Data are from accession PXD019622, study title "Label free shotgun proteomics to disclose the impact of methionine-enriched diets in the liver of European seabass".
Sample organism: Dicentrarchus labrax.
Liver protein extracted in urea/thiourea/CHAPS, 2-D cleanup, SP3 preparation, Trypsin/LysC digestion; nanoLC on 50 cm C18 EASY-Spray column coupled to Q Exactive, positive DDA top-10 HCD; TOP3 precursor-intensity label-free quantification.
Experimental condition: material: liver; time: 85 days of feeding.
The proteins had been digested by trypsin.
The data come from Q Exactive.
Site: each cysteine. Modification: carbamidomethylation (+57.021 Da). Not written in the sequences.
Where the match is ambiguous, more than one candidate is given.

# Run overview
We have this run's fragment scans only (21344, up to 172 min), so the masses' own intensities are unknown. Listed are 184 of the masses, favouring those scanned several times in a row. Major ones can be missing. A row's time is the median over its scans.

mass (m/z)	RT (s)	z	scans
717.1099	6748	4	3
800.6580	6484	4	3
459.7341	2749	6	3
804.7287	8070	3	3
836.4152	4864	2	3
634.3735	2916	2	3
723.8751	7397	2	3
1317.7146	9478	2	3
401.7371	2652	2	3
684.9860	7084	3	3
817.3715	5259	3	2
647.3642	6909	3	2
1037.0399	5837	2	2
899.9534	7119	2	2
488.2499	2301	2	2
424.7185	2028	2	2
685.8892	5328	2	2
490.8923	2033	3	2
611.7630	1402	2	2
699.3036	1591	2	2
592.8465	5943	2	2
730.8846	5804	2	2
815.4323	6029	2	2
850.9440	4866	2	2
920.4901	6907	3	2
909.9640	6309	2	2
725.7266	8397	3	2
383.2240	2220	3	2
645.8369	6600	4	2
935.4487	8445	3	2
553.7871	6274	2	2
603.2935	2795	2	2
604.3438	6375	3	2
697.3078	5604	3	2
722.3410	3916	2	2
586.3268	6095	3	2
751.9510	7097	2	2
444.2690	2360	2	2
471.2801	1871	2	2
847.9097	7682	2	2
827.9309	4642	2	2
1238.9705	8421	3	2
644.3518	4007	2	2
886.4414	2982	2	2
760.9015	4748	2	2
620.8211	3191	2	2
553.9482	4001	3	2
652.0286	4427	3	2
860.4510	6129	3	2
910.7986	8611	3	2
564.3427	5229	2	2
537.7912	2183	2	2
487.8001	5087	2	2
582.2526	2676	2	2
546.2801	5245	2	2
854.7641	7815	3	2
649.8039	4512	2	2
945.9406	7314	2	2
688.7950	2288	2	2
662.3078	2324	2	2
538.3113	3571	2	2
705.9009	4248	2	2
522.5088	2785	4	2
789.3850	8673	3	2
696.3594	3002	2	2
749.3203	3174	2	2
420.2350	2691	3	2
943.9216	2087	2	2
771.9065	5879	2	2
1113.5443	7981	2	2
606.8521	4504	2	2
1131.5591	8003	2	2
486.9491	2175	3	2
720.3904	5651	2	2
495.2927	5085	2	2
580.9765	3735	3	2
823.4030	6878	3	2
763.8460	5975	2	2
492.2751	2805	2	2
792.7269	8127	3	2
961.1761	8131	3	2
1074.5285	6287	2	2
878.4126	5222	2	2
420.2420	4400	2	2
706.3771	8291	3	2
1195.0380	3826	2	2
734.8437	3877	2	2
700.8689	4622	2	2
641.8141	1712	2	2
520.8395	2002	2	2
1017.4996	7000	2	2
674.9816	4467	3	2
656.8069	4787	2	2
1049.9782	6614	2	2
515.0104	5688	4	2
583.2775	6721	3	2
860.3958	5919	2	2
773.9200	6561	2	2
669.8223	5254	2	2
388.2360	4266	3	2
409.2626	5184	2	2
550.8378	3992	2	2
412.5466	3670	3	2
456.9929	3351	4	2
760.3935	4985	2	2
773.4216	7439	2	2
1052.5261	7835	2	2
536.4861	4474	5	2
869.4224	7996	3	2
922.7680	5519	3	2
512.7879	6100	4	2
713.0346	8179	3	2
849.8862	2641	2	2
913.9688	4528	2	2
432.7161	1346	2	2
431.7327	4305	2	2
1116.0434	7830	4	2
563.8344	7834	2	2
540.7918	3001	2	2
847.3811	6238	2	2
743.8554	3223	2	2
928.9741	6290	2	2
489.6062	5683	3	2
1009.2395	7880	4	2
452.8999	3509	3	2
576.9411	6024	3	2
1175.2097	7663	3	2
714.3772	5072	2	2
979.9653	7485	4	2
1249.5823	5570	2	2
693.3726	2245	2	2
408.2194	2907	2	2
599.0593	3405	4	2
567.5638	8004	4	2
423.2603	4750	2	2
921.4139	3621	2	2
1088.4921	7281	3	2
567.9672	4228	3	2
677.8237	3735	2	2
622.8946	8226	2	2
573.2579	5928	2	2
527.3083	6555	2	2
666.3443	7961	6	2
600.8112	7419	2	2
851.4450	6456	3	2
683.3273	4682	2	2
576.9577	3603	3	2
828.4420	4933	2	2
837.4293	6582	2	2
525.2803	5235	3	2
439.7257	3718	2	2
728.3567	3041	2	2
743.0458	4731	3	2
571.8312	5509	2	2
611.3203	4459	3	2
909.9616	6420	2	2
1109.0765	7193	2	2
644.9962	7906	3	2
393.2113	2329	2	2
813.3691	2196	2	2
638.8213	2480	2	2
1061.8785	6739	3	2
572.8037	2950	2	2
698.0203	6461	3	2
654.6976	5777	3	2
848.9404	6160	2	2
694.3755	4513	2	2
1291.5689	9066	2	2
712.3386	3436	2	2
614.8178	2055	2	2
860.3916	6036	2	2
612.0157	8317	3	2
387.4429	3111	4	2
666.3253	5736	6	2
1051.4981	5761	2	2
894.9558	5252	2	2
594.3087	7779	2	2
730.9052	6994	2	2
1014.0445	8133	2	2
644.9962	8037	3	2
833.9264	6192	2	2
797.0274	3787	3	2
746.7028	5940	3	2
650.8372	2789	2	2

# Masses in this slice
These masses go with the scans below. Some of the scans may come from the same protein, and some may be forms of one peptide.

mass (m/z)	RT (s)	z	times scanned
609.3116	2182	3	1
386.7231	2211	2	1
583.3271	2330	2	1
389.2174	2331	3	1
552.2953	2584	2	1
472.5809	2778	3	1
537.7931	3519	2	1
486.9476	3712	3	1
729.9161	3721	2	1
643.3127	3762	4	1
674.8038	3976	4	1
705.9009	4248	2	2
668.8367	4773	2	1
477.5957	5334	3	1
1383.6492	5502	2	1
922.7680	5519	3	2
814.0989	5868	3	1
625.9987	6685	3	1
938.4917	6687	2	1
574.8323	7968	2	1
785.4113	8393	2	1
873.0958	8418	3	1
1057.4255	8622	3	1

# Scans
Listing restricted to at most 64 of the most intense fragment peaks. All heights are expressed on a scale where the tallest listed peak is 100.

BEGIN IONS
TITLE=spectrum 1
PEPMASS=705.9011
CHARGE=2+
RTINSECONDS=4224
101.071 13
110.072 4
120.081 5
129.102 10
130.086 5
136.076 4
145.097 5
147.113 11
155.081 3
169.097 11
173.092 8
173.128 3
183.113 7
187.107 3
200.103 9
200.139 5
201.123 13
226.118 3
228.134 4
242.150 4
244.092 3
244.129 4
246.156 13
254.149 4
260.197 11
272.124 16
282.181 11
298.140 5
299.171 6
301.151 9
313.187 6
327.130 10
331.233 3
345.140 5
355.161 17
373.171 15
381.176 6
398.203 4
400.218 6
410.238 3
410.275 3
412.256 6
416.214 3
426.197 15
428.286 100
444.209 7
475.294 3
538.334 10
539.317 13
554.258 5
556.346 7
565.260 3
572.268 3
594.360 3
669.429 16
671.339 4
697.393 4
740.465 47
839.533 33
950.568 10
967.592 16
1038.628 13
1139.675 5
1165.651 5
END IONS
Interpretation: GDVTAQVALQPALK
Estimated probability: 99%
Could also be: none found
Ions assigned:
101.071  imm. Q
129.102  y_1-H2O
130.086  y_1-NH3
145.097  internal TA-CO
147.113  y_1
155.081  internal TA-H2O
169.097  internal PA
173.092  internal TA
173.128  internal VT-CO
183.113  internal VT-H2O
200.103  internal AQ
200.139  internal QV-CO
201.123  internal VT
226.118  internal QP
228.134  internal QV
242.150  internal LQ
244.129  a_3
260.197  y_2
272.124  b_3
282.181  internal PAL
299.171  internal AQV
301.151  internal TAQ
313.187  internal ALQ
331.233  y_3
355.161  b_4-H2O
373.171  b_4
400.218  internal VTAQ
410.238  internal ALQP
410.275  y_4-H2O
412.256  internal QVAL
416.214  a_5
426.197  b_5-H2O
428.286  y_4
444.209  b_5
539.317  y_5-NH3
554.258  b_6-H2O
556.346  y_5
572.268  b_6
669.429  y_6
671.339  b_7
697.393  p-NH3^2
740.465  y_7
839.533  y_8
950.568  y_9-NH3
967.592  y_9
1038.628  y_10
1139.675  y_11

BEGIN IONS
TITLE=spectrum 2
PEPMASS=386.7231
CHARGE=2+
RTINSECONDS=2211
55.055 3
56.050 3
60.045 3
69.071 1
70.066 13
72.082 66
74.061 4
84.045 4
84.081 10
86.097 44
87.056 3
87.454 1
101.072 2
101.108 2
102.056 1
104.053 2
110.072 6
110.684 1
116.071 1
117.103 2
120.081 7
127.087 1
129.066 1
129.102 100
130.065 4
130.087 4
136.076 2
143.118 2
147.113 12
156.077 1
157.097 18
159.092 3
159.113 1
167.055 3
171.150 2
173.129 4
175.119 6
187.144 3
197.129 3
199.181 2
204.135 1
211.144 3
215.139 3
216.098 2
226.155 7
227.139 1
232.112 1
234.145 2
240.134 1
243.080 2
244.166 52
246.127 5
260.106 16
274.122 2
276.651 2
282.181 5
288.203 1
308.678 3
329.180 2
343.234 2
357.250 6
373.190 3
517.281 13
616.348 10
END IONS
Interpretation: GVVCIPK
Estimated probability: 99%
Could also be: none found
Ions assigned:
70.066  imm. P
72.082  imm. V
84.081  imm. K-NH3
86.097  imm. L/I
101.108  imm. K
129.102  a_2
130.087  y_1-NH3
147.113  y_1
157.097  b_2
211.144  internal IP
226.155  y_2-H2O
227.139  y_2-NH3
232.112  internal VC-CO
244.166  y_2
246.127  internal CI-CO
260.106  internal VC
274.122  internal CI
308.678  y_5^2
357.250  y_3
373.190  internal VCI
517.281  y_4
616.348  y_5

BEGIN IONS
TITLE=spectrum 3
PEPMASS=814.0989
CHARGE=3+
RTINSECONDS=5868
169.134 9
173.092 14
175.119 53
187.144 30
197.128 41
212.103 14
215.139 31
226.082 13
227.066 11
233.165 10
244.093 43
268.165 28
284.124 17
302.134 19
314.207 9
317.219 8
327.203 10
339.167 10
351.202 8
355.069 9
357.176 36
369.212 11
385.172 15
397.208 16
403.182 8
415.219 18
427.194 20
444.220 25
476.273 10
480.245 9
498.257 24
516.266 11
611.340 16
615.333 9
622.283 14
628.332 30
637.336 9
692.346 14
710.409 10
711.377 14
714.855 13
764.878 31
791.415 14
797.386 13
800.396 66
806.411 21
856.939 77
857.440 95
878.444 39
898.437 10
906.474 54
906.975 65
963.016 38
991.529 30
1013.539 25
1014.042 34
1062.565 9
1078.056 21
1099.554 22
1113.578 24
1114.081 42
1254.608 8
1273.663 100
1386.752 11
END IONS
Interpretation: LTAETLVIATGDRPQYPGIPGDR
Estimated probability: 99%
Could also be: none found
Ions assigned:
173.092  internal TA
175.119  y_1
187.144  a_2
197.128  b_2-H2O
215.139  b_2
268.165  b_3-H2O
284.124  internal TAE-H2O
302.134  internal TAE
314.207  internal TLV
397.208  b_4-H2O
403.182  internal TAET
415.219  b_4
427.194  y_4-NH3
444.220  y_4
498.257  b_5-H2O
516.266  b_5
611.340  b_6-H2O
628.332  y_11^2
710.409  b_7-H2O
711.377  y_7
764.878  y_14^2
800.396  y_15^2
856.939  y_16^2
857.440  y_16^2 M+1
906.474  y_17^2
906.975  y_17^2 M+1
963.016  y_18^2
1013.539  y_19^2
1014.042  y_19^2 M+1
1078.056  y_20^2
1099.554  y_10
1113.578  y_21^2
1114.081  y_21^2 M+1

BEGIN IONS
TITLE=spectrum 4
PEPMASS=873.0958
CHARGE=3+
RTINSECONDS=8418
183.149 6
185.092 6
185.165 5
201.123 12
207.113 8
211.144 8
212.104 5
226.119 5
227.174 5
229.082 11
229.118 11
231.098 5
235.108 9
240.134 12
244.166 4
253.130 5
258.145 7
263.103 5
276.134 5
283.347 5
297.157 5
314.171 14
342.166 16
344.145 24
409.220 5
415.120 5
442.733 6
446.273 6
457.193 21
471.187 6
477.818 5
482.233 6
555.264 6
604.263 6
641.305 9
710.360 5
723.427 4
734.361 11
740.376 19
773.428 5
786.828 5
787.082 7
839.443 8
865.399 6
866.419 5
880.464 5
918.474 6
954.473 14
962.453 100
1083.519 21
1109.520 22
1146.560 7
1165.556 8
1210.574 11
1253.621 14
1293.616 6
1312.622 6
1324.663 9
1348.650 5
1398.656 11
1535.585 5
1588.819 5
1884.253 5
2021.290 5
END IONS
Interpretation: GVSAVQEHDELQAGIEDVVTMSFR
Estimated probability: 90%
Could also be: none found
Ions assigned:
226.119  b_3-H2O
297.157  b_4-H2O
409.220  y_3
641.305  y_5
740.376  y_6
839.443  y_7
954.473  y_8
1083.519  y_9
1165.556  b_11
1253.621  y_11
1293.616  b_12
1324.663  y_12

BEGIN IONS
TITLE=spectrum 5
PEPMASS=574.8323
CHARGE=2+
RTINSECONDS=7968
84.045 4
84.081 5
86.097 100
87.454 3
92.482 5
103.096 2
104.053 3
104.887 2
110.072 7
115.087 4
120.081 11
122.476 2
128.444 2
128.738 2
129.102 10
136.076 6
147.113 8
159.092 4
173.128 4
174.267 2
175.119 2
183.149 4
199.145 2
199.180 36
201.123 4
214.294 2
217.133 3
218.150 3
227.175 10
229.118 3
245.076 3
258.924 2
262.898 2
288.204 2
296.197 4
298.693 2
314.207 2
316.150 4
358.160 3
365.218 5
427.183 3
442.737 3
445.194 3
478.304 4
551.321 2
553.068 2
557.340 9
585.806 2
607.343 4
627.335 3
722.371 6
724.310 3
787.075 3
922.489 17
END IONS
Interpretation: LLSLDELFAK
Estimated probability: 99%
Could also be: none found
Ions assigned:
84.045  imm. E-H2O
84.081  imm. K-NH3
86.097  imm. L/I
120.081  imm. F
129.102  y_1-H2O
147.113  y_1
199.180  a_2
201.123  y_2-NH3
218.150  y_2
227.175  b_2
229.118  internal LD
245.076  internal DE
296.197  b_3-H2O
314.207  b_3
316.150  internal SLD
358.160  internal LDE
365.218  y_3
445.194  internal SLDE
478.304  y_4
607.343  y_5
722.371  y_6
922.489  y_8

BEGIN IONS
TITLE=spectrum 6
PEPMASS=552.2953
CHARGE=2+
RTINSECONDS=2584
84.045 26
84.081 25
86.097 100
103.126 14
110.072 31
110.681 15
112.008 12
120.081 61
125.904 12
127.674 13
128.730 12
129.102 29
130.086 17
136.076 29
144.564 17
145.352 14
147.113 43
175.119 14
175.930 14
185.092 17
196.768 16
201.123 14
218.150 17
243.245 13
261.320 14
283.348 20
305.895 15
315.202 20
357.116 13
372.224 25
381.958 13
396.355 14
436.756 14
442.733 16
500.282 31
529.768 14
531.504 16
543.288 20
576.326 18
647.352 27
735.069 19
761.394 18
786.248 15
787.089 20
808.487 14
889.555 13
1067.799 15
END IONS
Interpretation: QTINFGAGPAK
Estimated probability: 99%
Could also be: none found
Ions assigned:
84.045  imm. Q-NH3
84.081  imm. K-NH3
86.097  imm. L/I
120.081  imm. F
129.102  y_1-H2O
130.086  y_1-NH3
147.113  y_1
201.123  y_2-NH3
218.150  y_2
315.202  y_3
372.224  y_4
500.282  y_6
543.288  p-H2O^2
647.352  y_7
761.394  y_8

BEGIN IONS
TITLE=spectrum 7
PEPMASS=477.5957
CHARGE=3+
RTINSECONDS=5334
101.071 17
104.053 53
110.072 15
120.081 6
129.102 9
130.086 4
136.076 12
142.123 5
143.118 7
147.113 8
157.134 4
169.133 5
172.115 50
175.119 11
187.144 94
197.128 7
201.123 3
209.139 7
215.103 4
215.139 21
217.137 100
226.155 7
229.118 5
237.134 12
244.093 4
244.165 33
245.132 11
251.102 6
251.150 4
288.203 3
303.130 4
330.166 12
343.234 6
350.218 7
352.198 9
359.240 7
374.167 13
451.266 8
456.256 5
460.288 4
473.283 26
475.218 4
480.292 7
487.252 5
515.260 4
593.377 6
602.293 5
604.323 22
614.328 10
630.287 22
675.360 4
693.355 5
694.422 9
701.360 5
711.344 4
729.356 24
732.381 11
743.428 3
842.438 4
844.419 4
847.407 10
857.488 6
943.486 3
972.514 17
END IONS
Interpretation: not identified

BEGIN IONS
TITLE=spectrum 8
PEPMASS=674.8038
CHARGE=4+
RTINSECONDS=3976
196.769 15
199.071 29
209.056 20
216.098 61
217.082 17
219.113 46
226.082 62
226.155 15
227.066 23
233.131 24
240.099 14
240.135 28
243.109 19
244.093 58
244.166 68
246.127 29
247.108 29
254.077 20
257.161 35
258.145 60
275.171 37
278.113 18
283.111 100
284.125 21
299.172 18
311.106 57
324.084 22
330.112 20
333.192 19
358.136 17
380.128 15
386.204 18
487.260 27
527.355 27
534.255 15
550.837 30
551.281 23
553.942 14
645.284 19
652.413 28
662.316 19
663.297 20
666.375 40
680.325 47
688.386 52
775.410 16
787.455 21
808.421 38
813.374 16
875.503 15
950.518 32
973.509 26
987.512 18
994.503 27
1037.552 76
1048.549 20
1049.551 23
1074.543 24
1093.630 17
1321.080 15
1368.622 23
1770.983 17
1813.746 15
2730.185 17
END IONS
Interpretation: NENQDTQIEKEDEEWKEFEQK
Estimated probability: 90%
Could also be: none found
Ions assigned:
216.098  a_2
226.082  b_2-H2O
227.066  b_2-NH3
244.093  b_2
257.161  y_2-H2O
258.145  y_2-NH3
275.171  y_2
358.136  b_3
386.204  y_3-H2O
534.255  y_4-NH3
551.281  y_4
662.316  y_5-H2O
663.297  y_5-NH3
680.325  y_5
808.421  y_6
994.503  y_7

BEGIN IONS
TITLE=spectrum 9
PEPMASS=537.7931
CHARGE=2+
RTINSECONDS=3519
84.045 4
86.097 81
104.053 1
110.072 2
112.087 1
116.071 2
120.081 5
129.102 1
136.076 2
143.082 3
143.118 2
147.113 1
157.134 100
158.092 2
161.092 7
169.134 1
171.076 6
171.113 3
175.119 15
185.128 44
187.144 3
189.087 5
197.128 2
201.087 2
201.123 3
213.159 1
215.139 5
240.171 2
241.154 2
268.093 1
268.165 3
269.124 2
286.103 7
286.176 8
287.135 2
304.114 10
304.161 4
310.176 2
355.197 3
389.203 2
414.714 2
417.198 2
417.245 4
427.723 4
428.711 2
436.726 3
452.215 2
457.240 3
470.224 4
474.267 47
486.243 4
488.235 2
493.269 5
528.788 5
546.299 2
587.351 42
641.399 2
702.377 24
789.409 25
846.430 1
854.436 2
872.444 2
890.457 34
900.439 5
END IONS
Interpretation: ALTSDIGLER
Estimated probability: 99%
Could also be: none found
Ions assigned:
84.045  imm. E-H2O
86.097  imm. L/I
112.087  imm. R-NH3
143.118  internal IG-CO
157.134  a_2
158.092  y_1-NH3
161.092  internal TS-CO
171.076  internal TS-H2O
171.113  internal IG
175.119  y_1
185.128  b_2
187.144  internal LT-CO
189.087  internal TS
197.128  internal LT-H2O
215.139  internal LT
268.165  b_3-H2O
286.103  internal TSD-H2O
286.176  b_3
287.135  y_2-NH3
304.114  internal TSD
304.161  y_2
355.197  b_4-H2O
417.198  internal LTSD
417.245  y_3
436.726  y_8-H2O^2
457.240  y_4-NH3
470.224  b_5-H2O
474.267  y_4
488.235  b_5
493.269  y_9-H2O^2
528.788  p-H2O^2
587.351  y_5
702.377  y_6
789.409  y_7
872.444  y_8-H2O
890.457  y_8

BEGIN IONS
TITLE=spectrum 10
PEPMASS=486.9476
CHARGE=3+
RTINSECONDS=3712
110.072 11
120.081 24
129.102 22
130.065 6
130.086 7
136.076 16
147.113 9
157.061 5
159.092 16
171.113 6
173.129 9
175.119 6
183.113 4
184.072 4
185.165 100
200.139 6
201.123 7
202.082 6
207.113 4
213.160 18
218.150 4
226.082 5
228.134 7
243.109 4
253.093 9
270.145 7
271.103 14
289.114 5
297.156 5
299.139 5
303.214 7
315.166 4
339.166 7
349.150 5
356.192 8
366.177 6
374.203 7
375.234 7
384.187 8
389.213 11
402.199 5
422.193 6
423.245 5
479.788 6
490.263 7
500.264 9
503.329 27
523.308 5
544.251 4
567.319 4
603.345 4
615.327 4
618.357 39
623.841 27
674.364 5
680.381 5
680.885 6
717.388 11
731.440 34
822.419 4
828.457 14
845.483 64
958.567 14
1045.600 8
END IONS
Interpretation: VLGGSSLNLDSIRK
Estimated probability: 99%
Could also be: none found
Ions assigned:
129.102  y_1-H2O
130.086  y_1-NH3
147.113  y_1
171.113  internal LG
173.129  internal SL-CO
183.113  internal SL-H2O
184.072  internal GGS-H2O
185.165  a_2
200.139  y_3-NH3^2
201.123  internal SL
202.082  internal GGS
213.160  b_2
228.134  internal LN
289.114  internal GGSS
297.156  internal SLN-H2O
303.214  y_2
315.166  internal SLN
402.199  internal SSLN
423.245  y_7^2
479.788  y_8^2
503.329  y_4
523.308  y_9^2
615.327  y_12-NH3^2
618.357  y_5
623.841  y_12^2
680.381  y_13^2
680.885  y_13^2 M+1
731.440  y_6
828.457  y_7-NH3
845.483  y_7
958.567  y_8
1045.600  y_9

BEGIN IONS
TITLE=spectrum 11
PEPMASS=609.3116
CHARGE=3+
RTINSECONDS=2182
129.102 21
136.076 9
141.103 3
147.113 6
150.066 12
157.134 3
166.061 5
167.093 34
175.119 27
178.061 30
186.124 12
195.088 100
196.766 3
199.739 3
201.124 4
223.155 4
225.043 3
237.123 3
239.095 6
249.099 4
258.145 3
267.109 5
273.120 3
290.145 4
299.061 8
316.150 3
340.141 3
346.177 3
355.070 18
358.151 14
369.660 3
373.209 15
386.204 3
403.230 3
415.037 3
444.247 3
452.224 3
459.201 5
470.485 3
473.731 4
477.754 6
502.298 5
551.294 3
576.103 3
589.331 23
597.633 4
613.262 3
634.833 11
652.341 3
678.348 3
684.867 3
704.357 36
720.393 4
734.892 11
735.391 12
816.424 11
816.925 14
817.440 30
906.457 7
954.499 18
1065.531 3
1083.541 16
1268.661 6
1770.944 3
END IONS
Interpretation: GHYTVGKEHIDSVLDR
Estimated probability: 99%
Could also be: none found
Ions assigned:
136.076  imm. Y
167.093  a_2
175.119  y_1
186.124  internal GK
195.088  b_2
201.124  internal TV
249.099  internal EH-H2O
258.145  internal KE
267.109  internal EH
273.120  y_2-NH3
290.145  y_2
316.150  internal IDS
340.141  b_3-H2O
358.151  b_3
386.204  y_3-NH3
403.230  y_3
452.224  internal GKEH
459.201  b_4
477.754  y_8^2
502.298  y_4
589.331  y_5
634.833  y_11^2
704.357  y_6
734.892  y_13^2
735.391  y_13^2 M+1
816.424  y_14^2
816.925  y_14^2 M+1
817.440  y_7
954.499  y_8
1065.531  y_9-H2O
1083.541  y_9
1268.661  y_11

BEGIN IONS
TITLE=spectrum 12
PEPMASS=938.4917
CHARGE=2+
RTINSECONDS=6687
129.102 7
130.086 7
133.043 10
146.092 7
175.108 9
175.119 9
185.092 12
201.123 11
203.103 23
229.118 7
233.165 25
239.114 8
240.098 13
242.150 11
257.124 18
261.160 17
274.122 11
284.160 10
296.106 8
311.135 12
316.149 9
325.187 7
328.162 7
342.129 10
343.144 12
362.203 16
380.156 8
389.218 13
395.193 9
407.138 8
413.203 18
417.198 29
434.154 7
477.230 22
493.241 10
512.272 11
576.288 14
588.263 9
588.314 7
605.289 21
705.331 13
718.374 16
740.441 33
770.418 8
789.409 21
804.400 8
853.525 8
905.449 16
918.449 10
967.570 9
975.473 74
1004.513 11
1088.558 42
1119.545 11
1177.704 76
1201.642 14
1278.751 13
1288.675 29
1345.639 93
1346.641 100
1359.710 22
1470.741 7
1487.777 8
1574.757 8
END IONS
Interpretation: FLQQASLLGEAIQDSQK
Estimated probability: 99%
Could also be: none found
Ions assigned:
129.102  y_1-H2O
130.086  y_1-NH3
233.165  a_2
261.160  b_2
328.162  internal QQA
362.203  y_3
389.218  b_3
477.230  y_4
588.263  y_5-NH3
588.314  b_5
605.289  y_5
718.374  y_6
770.418  b_7-H2O
789.409  y_7
918.449  y_8
975.473  y_9
1088.558  y_10
1201.642  y_11
1288.675  y_12
1359.710  y_13
1470.741  y_14-NH3
1487.777  y_14

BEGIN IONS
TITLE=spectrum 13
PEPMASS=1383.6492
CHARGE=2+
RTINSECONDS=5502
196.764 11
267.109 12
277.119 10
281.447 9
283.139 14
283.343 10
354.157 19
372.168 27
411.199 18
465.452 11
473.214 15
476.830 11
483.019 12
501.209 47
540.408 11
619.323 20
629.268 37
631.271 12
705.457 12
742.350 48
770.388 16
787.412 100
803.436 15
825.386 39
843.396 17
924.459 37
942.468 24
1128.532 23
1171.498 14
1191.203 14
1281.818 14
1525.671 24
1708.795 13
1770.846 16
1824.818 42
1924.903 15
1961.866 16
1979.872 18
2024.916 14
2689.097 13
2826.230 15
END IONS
Interpretation: AYHEQLTVGEITNSCFEPANQMVK
Estimated probability: 90%
Could also be: none found
Ions assigned:
267.109  internal HE
277.119  internal FE
283.139  internal PAN
354.157  b_3-H2O
372.168  b_3
411.199  internal PANQ
473.214  a_4
501.209  b_4
619.323  y_5
629.268  b_5
742.350  b_6
770.388  y_7-NH3
787.412  y_7
825.386  b_7-H2O
843.396  b_7
924.459  b_8-H2O
942.468  b_8
1128.532  b_10
1525.671  y_13
1824.818  y_16
1961.866  b_17-H2O
1979.872  b_17

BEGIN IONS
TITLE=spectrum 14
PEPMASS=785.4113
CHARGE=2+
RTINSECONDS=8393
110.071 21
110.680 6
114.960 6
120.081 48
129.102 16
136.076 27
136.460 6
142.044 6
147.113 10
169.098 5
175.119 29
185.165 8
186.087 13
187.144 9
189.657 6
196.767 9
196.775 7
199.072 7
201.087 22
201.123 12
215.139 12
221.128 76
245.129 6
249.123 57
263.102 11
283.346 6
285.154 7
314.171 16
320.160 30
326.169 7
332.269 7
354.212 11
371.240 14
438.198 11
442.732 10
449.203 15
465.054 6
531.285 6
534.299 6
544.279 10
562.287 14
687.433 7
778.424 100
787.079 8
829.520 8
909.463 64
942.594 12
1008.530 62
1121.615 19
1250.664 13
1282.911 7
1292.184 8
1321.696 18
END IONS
Interpretation: TFAEIVMPFYPVR
Estimated probability: 99%
Could also be: none found
Ions assigned:
120.081  imm. F
136.076  imm. Y
175.119  y_1
201.087  internal AE
221.128  a_2
245.129  internal PF
249.123  b_2
314.171  internal AEI
320.160  b_3
354.212  y_3-NH3
371.240  y_3
449.203  b_4
534.299  y_4
544.279  b_5-H2O
562.287  b_5
778.424  y_6
909.463  y_7
1008.530  y_8
1121.615  y_9
1250.664  y_10
1321.696  y_11

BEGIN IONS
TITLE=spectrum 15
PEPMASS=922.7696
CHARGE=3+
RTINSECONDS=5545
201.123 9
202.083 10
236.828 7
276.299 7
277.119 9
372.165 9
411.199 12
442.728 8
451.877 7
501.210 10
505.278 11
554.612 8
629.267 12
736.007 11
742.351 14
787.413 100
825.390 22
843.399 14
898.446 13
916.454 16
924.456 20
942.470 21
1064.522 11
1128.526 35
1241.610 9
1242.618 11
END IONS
The same neutral mass as scan 13, in a different charge state. Shared peaks include scan 13's b_3, b_4, b_5, b_6, b_7, b_8, b_10 and y_7.
Interpretation: AYHEQLTVGEITNSCFEPANQMVK
Estimated probability: 90%
Could also be: none found
Ions assigned:
201.123  internal TV
202.083  internal NS
277.119  internal FE
372.165  b_3
411.199  internal PANQ
501.210  b_4
505.278  y_4
629.267  b_5
742.351  b_6
787.413  y_7
825.390  b_7-H2O
843.399  b_7
898.446  y_8-H2O
916.454  y_8
924.456  b_8-H2O
942.470  b_8
1128.526  b_10
1241.610  b_11
1242.618  b_11 M+1

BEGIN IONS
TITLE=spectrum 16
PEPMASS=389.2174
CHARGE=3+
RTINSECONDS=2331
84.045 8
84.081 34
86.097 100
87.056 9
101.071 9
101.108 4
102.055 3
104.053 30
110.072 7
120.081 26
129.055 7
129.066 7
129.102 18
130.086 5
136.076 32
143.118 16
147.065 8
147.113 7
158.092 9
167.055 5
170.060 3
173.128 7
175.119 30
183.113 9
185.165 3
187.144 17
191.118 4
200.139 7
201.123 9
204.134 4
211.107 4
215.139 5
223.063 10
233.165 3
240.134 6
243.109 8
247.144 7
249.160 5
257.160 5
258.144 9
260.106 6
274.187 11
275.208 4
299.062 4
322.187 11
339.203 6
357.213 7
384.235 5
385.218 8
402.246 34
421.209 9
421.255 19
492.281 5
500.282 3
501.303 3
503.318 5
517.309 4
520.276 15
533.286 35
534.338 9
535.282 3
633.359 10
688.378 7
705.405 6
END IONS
Interpretation: KEVYIMQVR
Estimated probability: 99%
Could also be: none found
Ions assigned:
84.045  imm. E-H2O
84.081  imm. K-NH3
86.097  imm. L/I
101.071  imm. Q
101.108  a_1
102.055  imm. E
104.053  imm. M
136.076  imm. Y
158.092  y_1-NH3
175.119  y_1
240.134  b_2-H2O
257.160  y_2-NH3
258.144  b_2
260.106  internal MQ
274.187  y_2
339.203  b_3-H2O
357.213  b_3
384.235  y_3-H2O
385.218  y_3-NH3
402.246  y_3
492.281  a_4
520.276  b_4
533.286  y_4
633.359  b_5
Probable second peptide in the scan: AGNIVFR, 2+, precursor 388.72. Ions: b_2 129.066, b_3 243.109, y_2 322.187, y_3 421.255, y_4 534.338, y_6 705.405

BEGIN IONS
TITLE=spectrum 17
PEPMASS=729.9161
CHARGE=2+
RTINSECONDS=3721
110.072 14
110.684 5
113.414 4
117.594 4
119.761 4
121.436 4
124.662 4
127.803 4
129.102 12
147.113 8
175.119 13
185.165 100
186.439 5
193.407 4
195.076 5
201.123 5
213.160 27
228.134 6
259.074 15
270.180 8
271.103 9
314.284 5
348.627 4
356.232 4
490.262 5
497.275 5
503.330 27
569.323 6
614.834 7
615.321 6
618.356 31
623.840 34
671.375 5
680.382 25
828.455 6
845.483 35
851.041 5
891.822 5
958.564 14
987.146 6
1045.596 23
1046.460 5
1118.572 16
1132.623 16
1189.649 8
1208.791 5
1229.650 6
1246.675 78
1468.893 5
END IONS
Same neutral mass as scan 10, in a different charge state and at about the same time. The peaks in common include scan 10's y_1, y_4, y_5, y_7, y_8, y_9, y_12^2 and y_13^2.
Interpretation: VLGGSSLNLDSIRK
Estimated probability: 99%
Could also be: none found
Ions assigned:
129.102  y_1-H2O
147.113  y_1
185.165  a_2
201.123  internal SL
213.160  b_2
228.134  internal LN
270.180  b_3
503.330  y_4
614.834  y_12-H2O^2
615.321  y_12-NH3^2
618.356  y_5
623.840  y_12^2
671.375  y_13-H2O^2
680.382  y_13^2
828.455  y_7-NH3
845.483  y_7
958.564  y_8
1045.596  y_9
1132.623  y_10
1189.649  y_11
1229.650  y_12-NH3
1246.675  y_12

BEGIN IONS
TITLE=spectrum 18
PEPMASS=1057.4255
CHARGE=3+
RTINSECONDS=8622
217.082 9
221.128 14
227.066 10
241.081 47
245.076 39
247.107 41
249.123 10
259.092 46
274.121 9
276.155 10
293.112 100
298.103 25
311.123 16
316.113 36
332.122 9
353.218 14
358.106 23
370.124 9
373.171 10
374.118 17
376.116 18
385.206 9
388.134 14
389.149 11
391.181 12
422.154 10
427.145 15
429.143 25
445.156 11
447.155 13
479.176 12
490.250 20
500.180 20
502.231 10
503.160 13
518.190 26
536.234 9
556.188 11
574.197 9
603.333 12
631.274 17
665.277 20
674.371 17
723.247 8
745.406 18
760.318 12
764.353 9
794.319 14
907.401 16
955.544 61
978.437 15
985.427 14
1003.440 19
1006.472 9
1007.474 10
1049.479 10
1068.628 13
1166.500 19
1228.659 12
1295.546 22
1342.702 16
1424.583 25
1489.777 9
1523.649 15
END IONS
Interpretation: EDMAALEKDYEEVGLDSFDEEEEGEEY
Estimated probability: 90%
Could also be: none found
Ions assigned:
217.082  a_2
227.066  b_2-H2O
241.081  internal EE-H2O
245.076  b_2
259.092  internal EE
274.121  internal MAA
293.112  y_2-H2O
298.103  internal EEG-H2O
311.123  y_2
316.113  internal EEG
358.106  b_3-H2O
370.124  internal EEE-H2O
373.171  internal EKD
374.118  internal DEE
376.116  b_3
385.206  internal AALE
388.134  internal EEE
389.149  internal DMAA
422.154  y_3-H2O
429.143  b_4-H2O
445.156  internal EEEG
447.155  b_4
479.176  y_4-H2O
500.180  b_5-H2O
503.160  internal DEEE
518.190  b_5
536.234  internal EKDY
631.274  b_6
760.318  b_7
985.427  b_9-H2O
1003.440  b_9
1166.500  b_10
1295.546  b_11
1424.583  b_12
1523.649  b_13

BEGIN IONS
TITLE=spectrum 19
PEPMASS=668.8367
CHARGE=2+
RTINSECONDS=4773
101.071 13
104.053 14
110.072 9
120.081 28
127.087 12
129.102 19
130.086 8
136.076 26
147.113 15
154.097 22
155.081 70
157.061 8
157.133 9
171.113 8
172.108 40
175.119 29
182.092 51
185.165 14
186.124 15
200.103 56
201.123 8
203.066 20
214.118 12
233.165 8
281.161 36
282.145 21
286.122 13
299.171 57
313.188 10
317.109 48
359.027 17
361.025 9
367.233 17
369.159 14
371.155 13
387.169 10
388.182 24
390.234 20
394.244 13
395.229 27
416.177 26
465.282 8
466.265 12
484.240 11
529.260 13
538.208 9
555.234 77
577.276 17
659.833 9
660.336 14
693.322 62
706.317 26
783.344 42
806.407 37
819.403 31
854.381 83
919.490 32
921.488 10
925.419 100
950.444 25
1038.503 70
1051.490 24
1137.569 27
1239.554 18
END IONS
Interpretation: QAVLAALDCGYR
Estimated probability: 99%
Could also be: none found
Ions assigned:
101.071  a_1
136.076  imm. Y
171.113  internal AV
172.108  a_2
175.119  y_1
182.092  b_2-H2O
200.103  b_2
281.161  b_3-H2O
282.145  b_3-NH3
299.171  b_3
394.244  b_4-H2O
395.229  b_4-NH3
465.282  b_5-H2O
466.265  b_5-NH3
538.208  y_4-NH3
555.234  y_4
659.833  p-H2O^2
783.344  y_6
854.381  y_7
925.419  y_8
1038.503  y_9
1137.569  y_10

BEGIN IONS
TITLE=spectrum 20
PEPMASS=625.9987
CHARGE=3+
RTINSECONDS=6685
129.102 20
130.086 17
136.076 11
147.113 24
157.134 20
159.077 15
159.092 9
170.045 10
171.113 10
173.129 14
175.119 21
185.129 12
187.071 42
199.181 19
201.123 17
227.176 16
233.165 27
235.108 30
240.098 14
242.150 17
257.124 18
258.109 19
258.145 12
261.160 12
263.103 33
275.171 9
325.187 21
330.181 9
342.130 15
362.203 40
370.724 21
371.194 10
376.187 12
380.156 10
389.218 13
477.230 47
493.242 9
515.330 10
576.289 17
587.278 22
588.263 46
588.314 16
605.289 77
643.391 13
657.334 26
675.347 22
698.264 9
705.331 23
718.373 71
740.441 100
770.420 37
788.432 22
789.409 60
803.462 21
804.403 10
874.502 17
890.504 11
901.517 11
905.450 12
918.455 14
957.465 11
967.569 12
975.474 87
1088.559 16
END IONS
Same neutral mass as scan 12, at another charge and at about the same time. Shared peaks include that scan's y_3, y_4, y_5, y_6, y_7, y_8, y_9 and y_10.
Interpretation: FLQQASLLGEAIQDSQK
Estimated probability: 99%
Could also be: none found
Ions assigned:
129.102  y_1-H2O
130.086  y_1-NH3
147.113  y_1
157.134  internal AI-CO
159.077  internal AS
171.113  internal LG
173.129  internal SL-CO
185.129  internal AI
187.071  internal GE
199.181  internal LL-CO
201.123  internal SL
227.176  internal LL
233.165  a_2
240.098  internal GEA-H2O
242.150  internal LQ
257.124  internal QQ
258.109  internal GEA
258.145  y_2-NH3
261.160  b_2
275.171  y_2
362.203  y_3
371.194  internal LGEA
389.218  b_3
477.230  y_4
587.278  y_5-H2O
588.263  y_5-NH3
588.314  b_5
605.289  y_5
657.334  b_6-H2O
675.347  b_6
718.373  y_6
770.420  b_7-H2O
788.432  b_7
789.409  y_7
901.517  b_8
918.455  y_8
957.465  y_9-H2O
975.474  y_9
1088.559  y_10

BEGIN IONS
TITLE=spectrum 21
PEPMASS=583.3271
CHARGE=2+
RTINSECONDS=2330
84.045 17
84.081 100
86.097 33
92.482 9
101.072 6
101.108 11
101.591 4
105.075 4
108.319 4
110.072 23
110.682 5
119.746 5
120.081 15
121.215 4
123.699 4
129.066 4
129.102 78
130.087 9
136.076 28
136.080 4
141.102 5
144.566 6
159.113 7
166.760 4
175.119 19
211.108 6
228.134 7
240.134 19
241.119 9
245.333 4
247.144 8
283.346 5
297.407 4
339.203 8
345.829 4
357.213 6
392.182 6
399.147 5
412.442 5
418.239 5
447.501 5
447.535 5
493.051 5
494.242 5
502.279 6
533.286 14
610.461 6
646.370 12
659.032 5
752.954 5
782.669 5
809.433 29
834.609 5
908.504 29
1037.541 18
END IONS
The same neutral mass as scan 16, at another charge and at about the same time. Recurring here: that scan's b_3, y_1 and y_4.
Interpretation: KEVYIMQVR
Estimated probability: 90%
Could also be: none found
Ions assigned:
84.045  imm. E-H2O
84.081  imm. K-NH3
86.097  imm. L/I
101.072  imm. Q
101.108  a_1
136.076  imm. Y
175.119  y_1
240.134  b_2-H2O
241.119  b_2-NH3
339.203  b_3-H2O
357.213  b_3
392.182  internal EVY
533.286  y_4
646.370  y_5
809.433  y_6
908.504  y_7
1037.541  y_8

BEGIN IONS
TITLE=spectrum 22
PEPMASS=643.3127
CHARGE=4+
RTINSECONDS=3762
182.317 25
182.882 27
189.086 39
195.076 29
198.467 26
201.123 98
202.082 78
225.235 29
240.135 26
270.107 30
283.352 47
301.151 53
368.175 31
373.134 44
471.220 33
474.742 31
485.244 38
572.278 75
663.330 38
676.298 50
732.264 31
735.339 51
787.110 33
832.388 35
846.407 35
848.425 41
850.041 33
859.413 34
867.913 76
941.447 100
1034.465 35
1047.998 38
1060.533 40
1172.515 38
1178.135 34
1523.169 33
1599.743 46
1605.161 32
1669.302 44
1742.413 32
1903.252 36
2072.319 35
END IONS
Interpretation: SLSTSNVFACSDRPTVIYSSNHK
Estimated probability: 90%
Could also be: none found
Ions assigned:
201.123  b_2
301.151  internal SNV
368.175  y_6^2
485.244  y_4
572.278  y_5
735.339  y_6
832.388  y_14^2
848.425  y_7
867.913  y_15^2
941.447  y_16^2
1047.998  y_18^2

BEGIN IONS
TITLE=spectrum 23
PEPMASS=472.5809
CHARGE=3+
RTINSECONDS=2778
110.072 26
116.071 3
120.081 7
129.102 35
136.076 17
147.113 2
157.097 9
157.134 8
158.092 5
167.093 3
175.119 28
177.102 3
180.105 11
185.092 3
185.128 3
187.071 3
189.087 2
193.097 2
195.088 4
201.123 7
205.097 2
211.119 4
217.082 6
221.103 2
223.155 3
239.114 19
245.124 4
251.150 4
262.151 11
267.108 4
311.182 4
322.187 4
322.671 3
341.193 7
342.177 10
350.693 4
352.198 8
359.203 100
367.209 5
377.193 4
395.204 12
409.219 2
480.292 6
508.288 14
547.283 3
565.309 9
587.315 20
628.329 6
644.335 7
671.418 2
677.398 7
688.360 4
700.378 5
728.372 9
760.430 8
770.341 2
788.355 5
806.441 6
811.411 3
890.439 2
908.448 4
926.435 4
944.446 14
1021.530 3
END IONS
Interpretation: GVTHIGYTDLPSR
Estimated probability: 99%
Could also be: none found
Ions assigned:
110.072  imm. H
129.102  a_2
136.076  imm. Y
157.097  b_2
158.092  y_1-NH3
175.119  y_1
180.105  y_3^2
185.092  internal PS
189.087  internal TD-CO
201.123  internal VT
211.119  internal TH-CO
217.082  internal TD
221.103  internal TH-H2O
223.155  internal HI-CO
239.114  internal TH
245.124  y_2-NH3
251.150  internal HI
262.151  y_2
341.193  y_3-H2O
342.177  y_3-NH3
352.198  internal THI
359.203  y_3
367.209  a_4
377.193  b_4-H2O
395.204  b_4
409.219  internal THIG
480.292  a_5
508.288  b_5
565.309  b_6
587.315  y_5
688.360  y_6
700.378  a_7
728.372  b_7
811.411  b_8-H2O
890.439  y_8-H2O
908.448  y_8
926.435  b_9-H2O
944.446  b_9
1021.530  y_9

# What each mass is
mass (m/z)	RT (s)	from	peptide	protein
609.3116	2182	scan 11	GHYTVGKEHIDSVLDR	Tubulin alpha chain (A0A8C4IV72)
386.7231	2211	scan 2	GVVCIPK	akr1a1a
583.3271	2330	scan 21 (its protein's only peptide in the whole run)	KEVYIMQVR	grsf1 (rests on one peptide)
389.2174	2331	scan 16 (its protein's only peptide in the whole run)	KEVYIMQVR	grsf1 (rests on one peptide)
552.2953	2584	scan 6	QTINFGAGPAK	psat1
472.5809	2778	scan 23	GVTHIGYTDLPSR	NAD(P) transhydrogenase, mitochondrial (A0A8C4EZ45)
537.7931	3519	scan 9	ALTSDIGLER	Thioredoxin reductase 1, cytoplasmic (A0A8P4K6V0)
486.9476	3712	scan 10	VLGGSSLNLDSIRK	Thioredoxin reductase 1, cytoplasmic (A0A8P4K6V0)
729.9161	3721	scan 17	VLGGSSLNLDSIRK	Thioredoxin reductase 1, cytoplasmic (A0A8P4K6V0)
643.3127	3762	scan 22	SLSTSNVFACSDRPTVIYSSNHK	ddb1
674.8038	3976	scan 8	NENQDTQIEKEDEEWKEFEQK	CDV3
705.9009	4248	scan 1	GDVTAQVALQPALK	sod2
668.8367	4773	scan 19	QAVLAALDCGYR	akr1a1a
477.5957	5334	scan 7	unlabelled	-
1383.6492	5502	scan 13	AYHEQLTVGEITNSCFEPANQMVK	Tubulin alpha chain (A0A8C4IV72)
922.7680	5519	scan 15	AYHEQLTVGEITNSCFEPANQMVK	Tubulin alpha chain (A0A8C4IV72)
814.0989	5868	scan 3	LTAETLVIATGDRPQYPGIPGDR	Thioredoxin reductase 1, cytoplasmic (A0A8P4K6V0)
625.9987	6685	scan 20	FLQQASLLGEAIQDSQK	Thioredoxin reductase 1, cytoplasmic (A0A8P4K6V0)
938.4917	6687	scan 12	FLQQASLLGEAIQDSQK	Thioredoxin reductase 1, cytoplasmic (A0A8P4K6V0)
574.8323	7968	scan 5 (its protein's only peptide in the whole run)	LLSLDELFAK	mtrf1l (rests on one peptide)
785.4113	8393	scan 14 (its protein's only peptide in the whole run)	TFAEIVMPFYPVR	ndufc2 (rests on one peptide)
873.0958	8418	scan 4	GVSAVQEHDELQAGIEDVVTMSFR	fahd1
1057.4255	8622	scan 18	EDMAALEKDYEEVGLDSFDEEEEGEEY	Tubulin alpha chain (A0A8C4IV72)

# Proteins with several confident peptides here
- Scans 2 and 19: 2 peptides of alcohol dehydrogenase (NADP(+)) (akr1a1a, A0A8P4KB92). These scans cover residues 34-45 and 260-266 of its 328 residues.
- Scans 3, 9, 10, 12, 17 and 20: 4 peptides of Thioredoxin reductase 1, cytoplasmic (LOC127358961, A0A8P4K6V0). These scans cover residues 64-94, 161-183 and 319-328 of its 522 residues.
- Scans 11, 13, 15 and 18: 3 peptides of Tubulin alpha chain (LOC127378933, A0A8C4IV72). These scans cover residues 111-126, 286-309 and 428-454 of its 454 residues.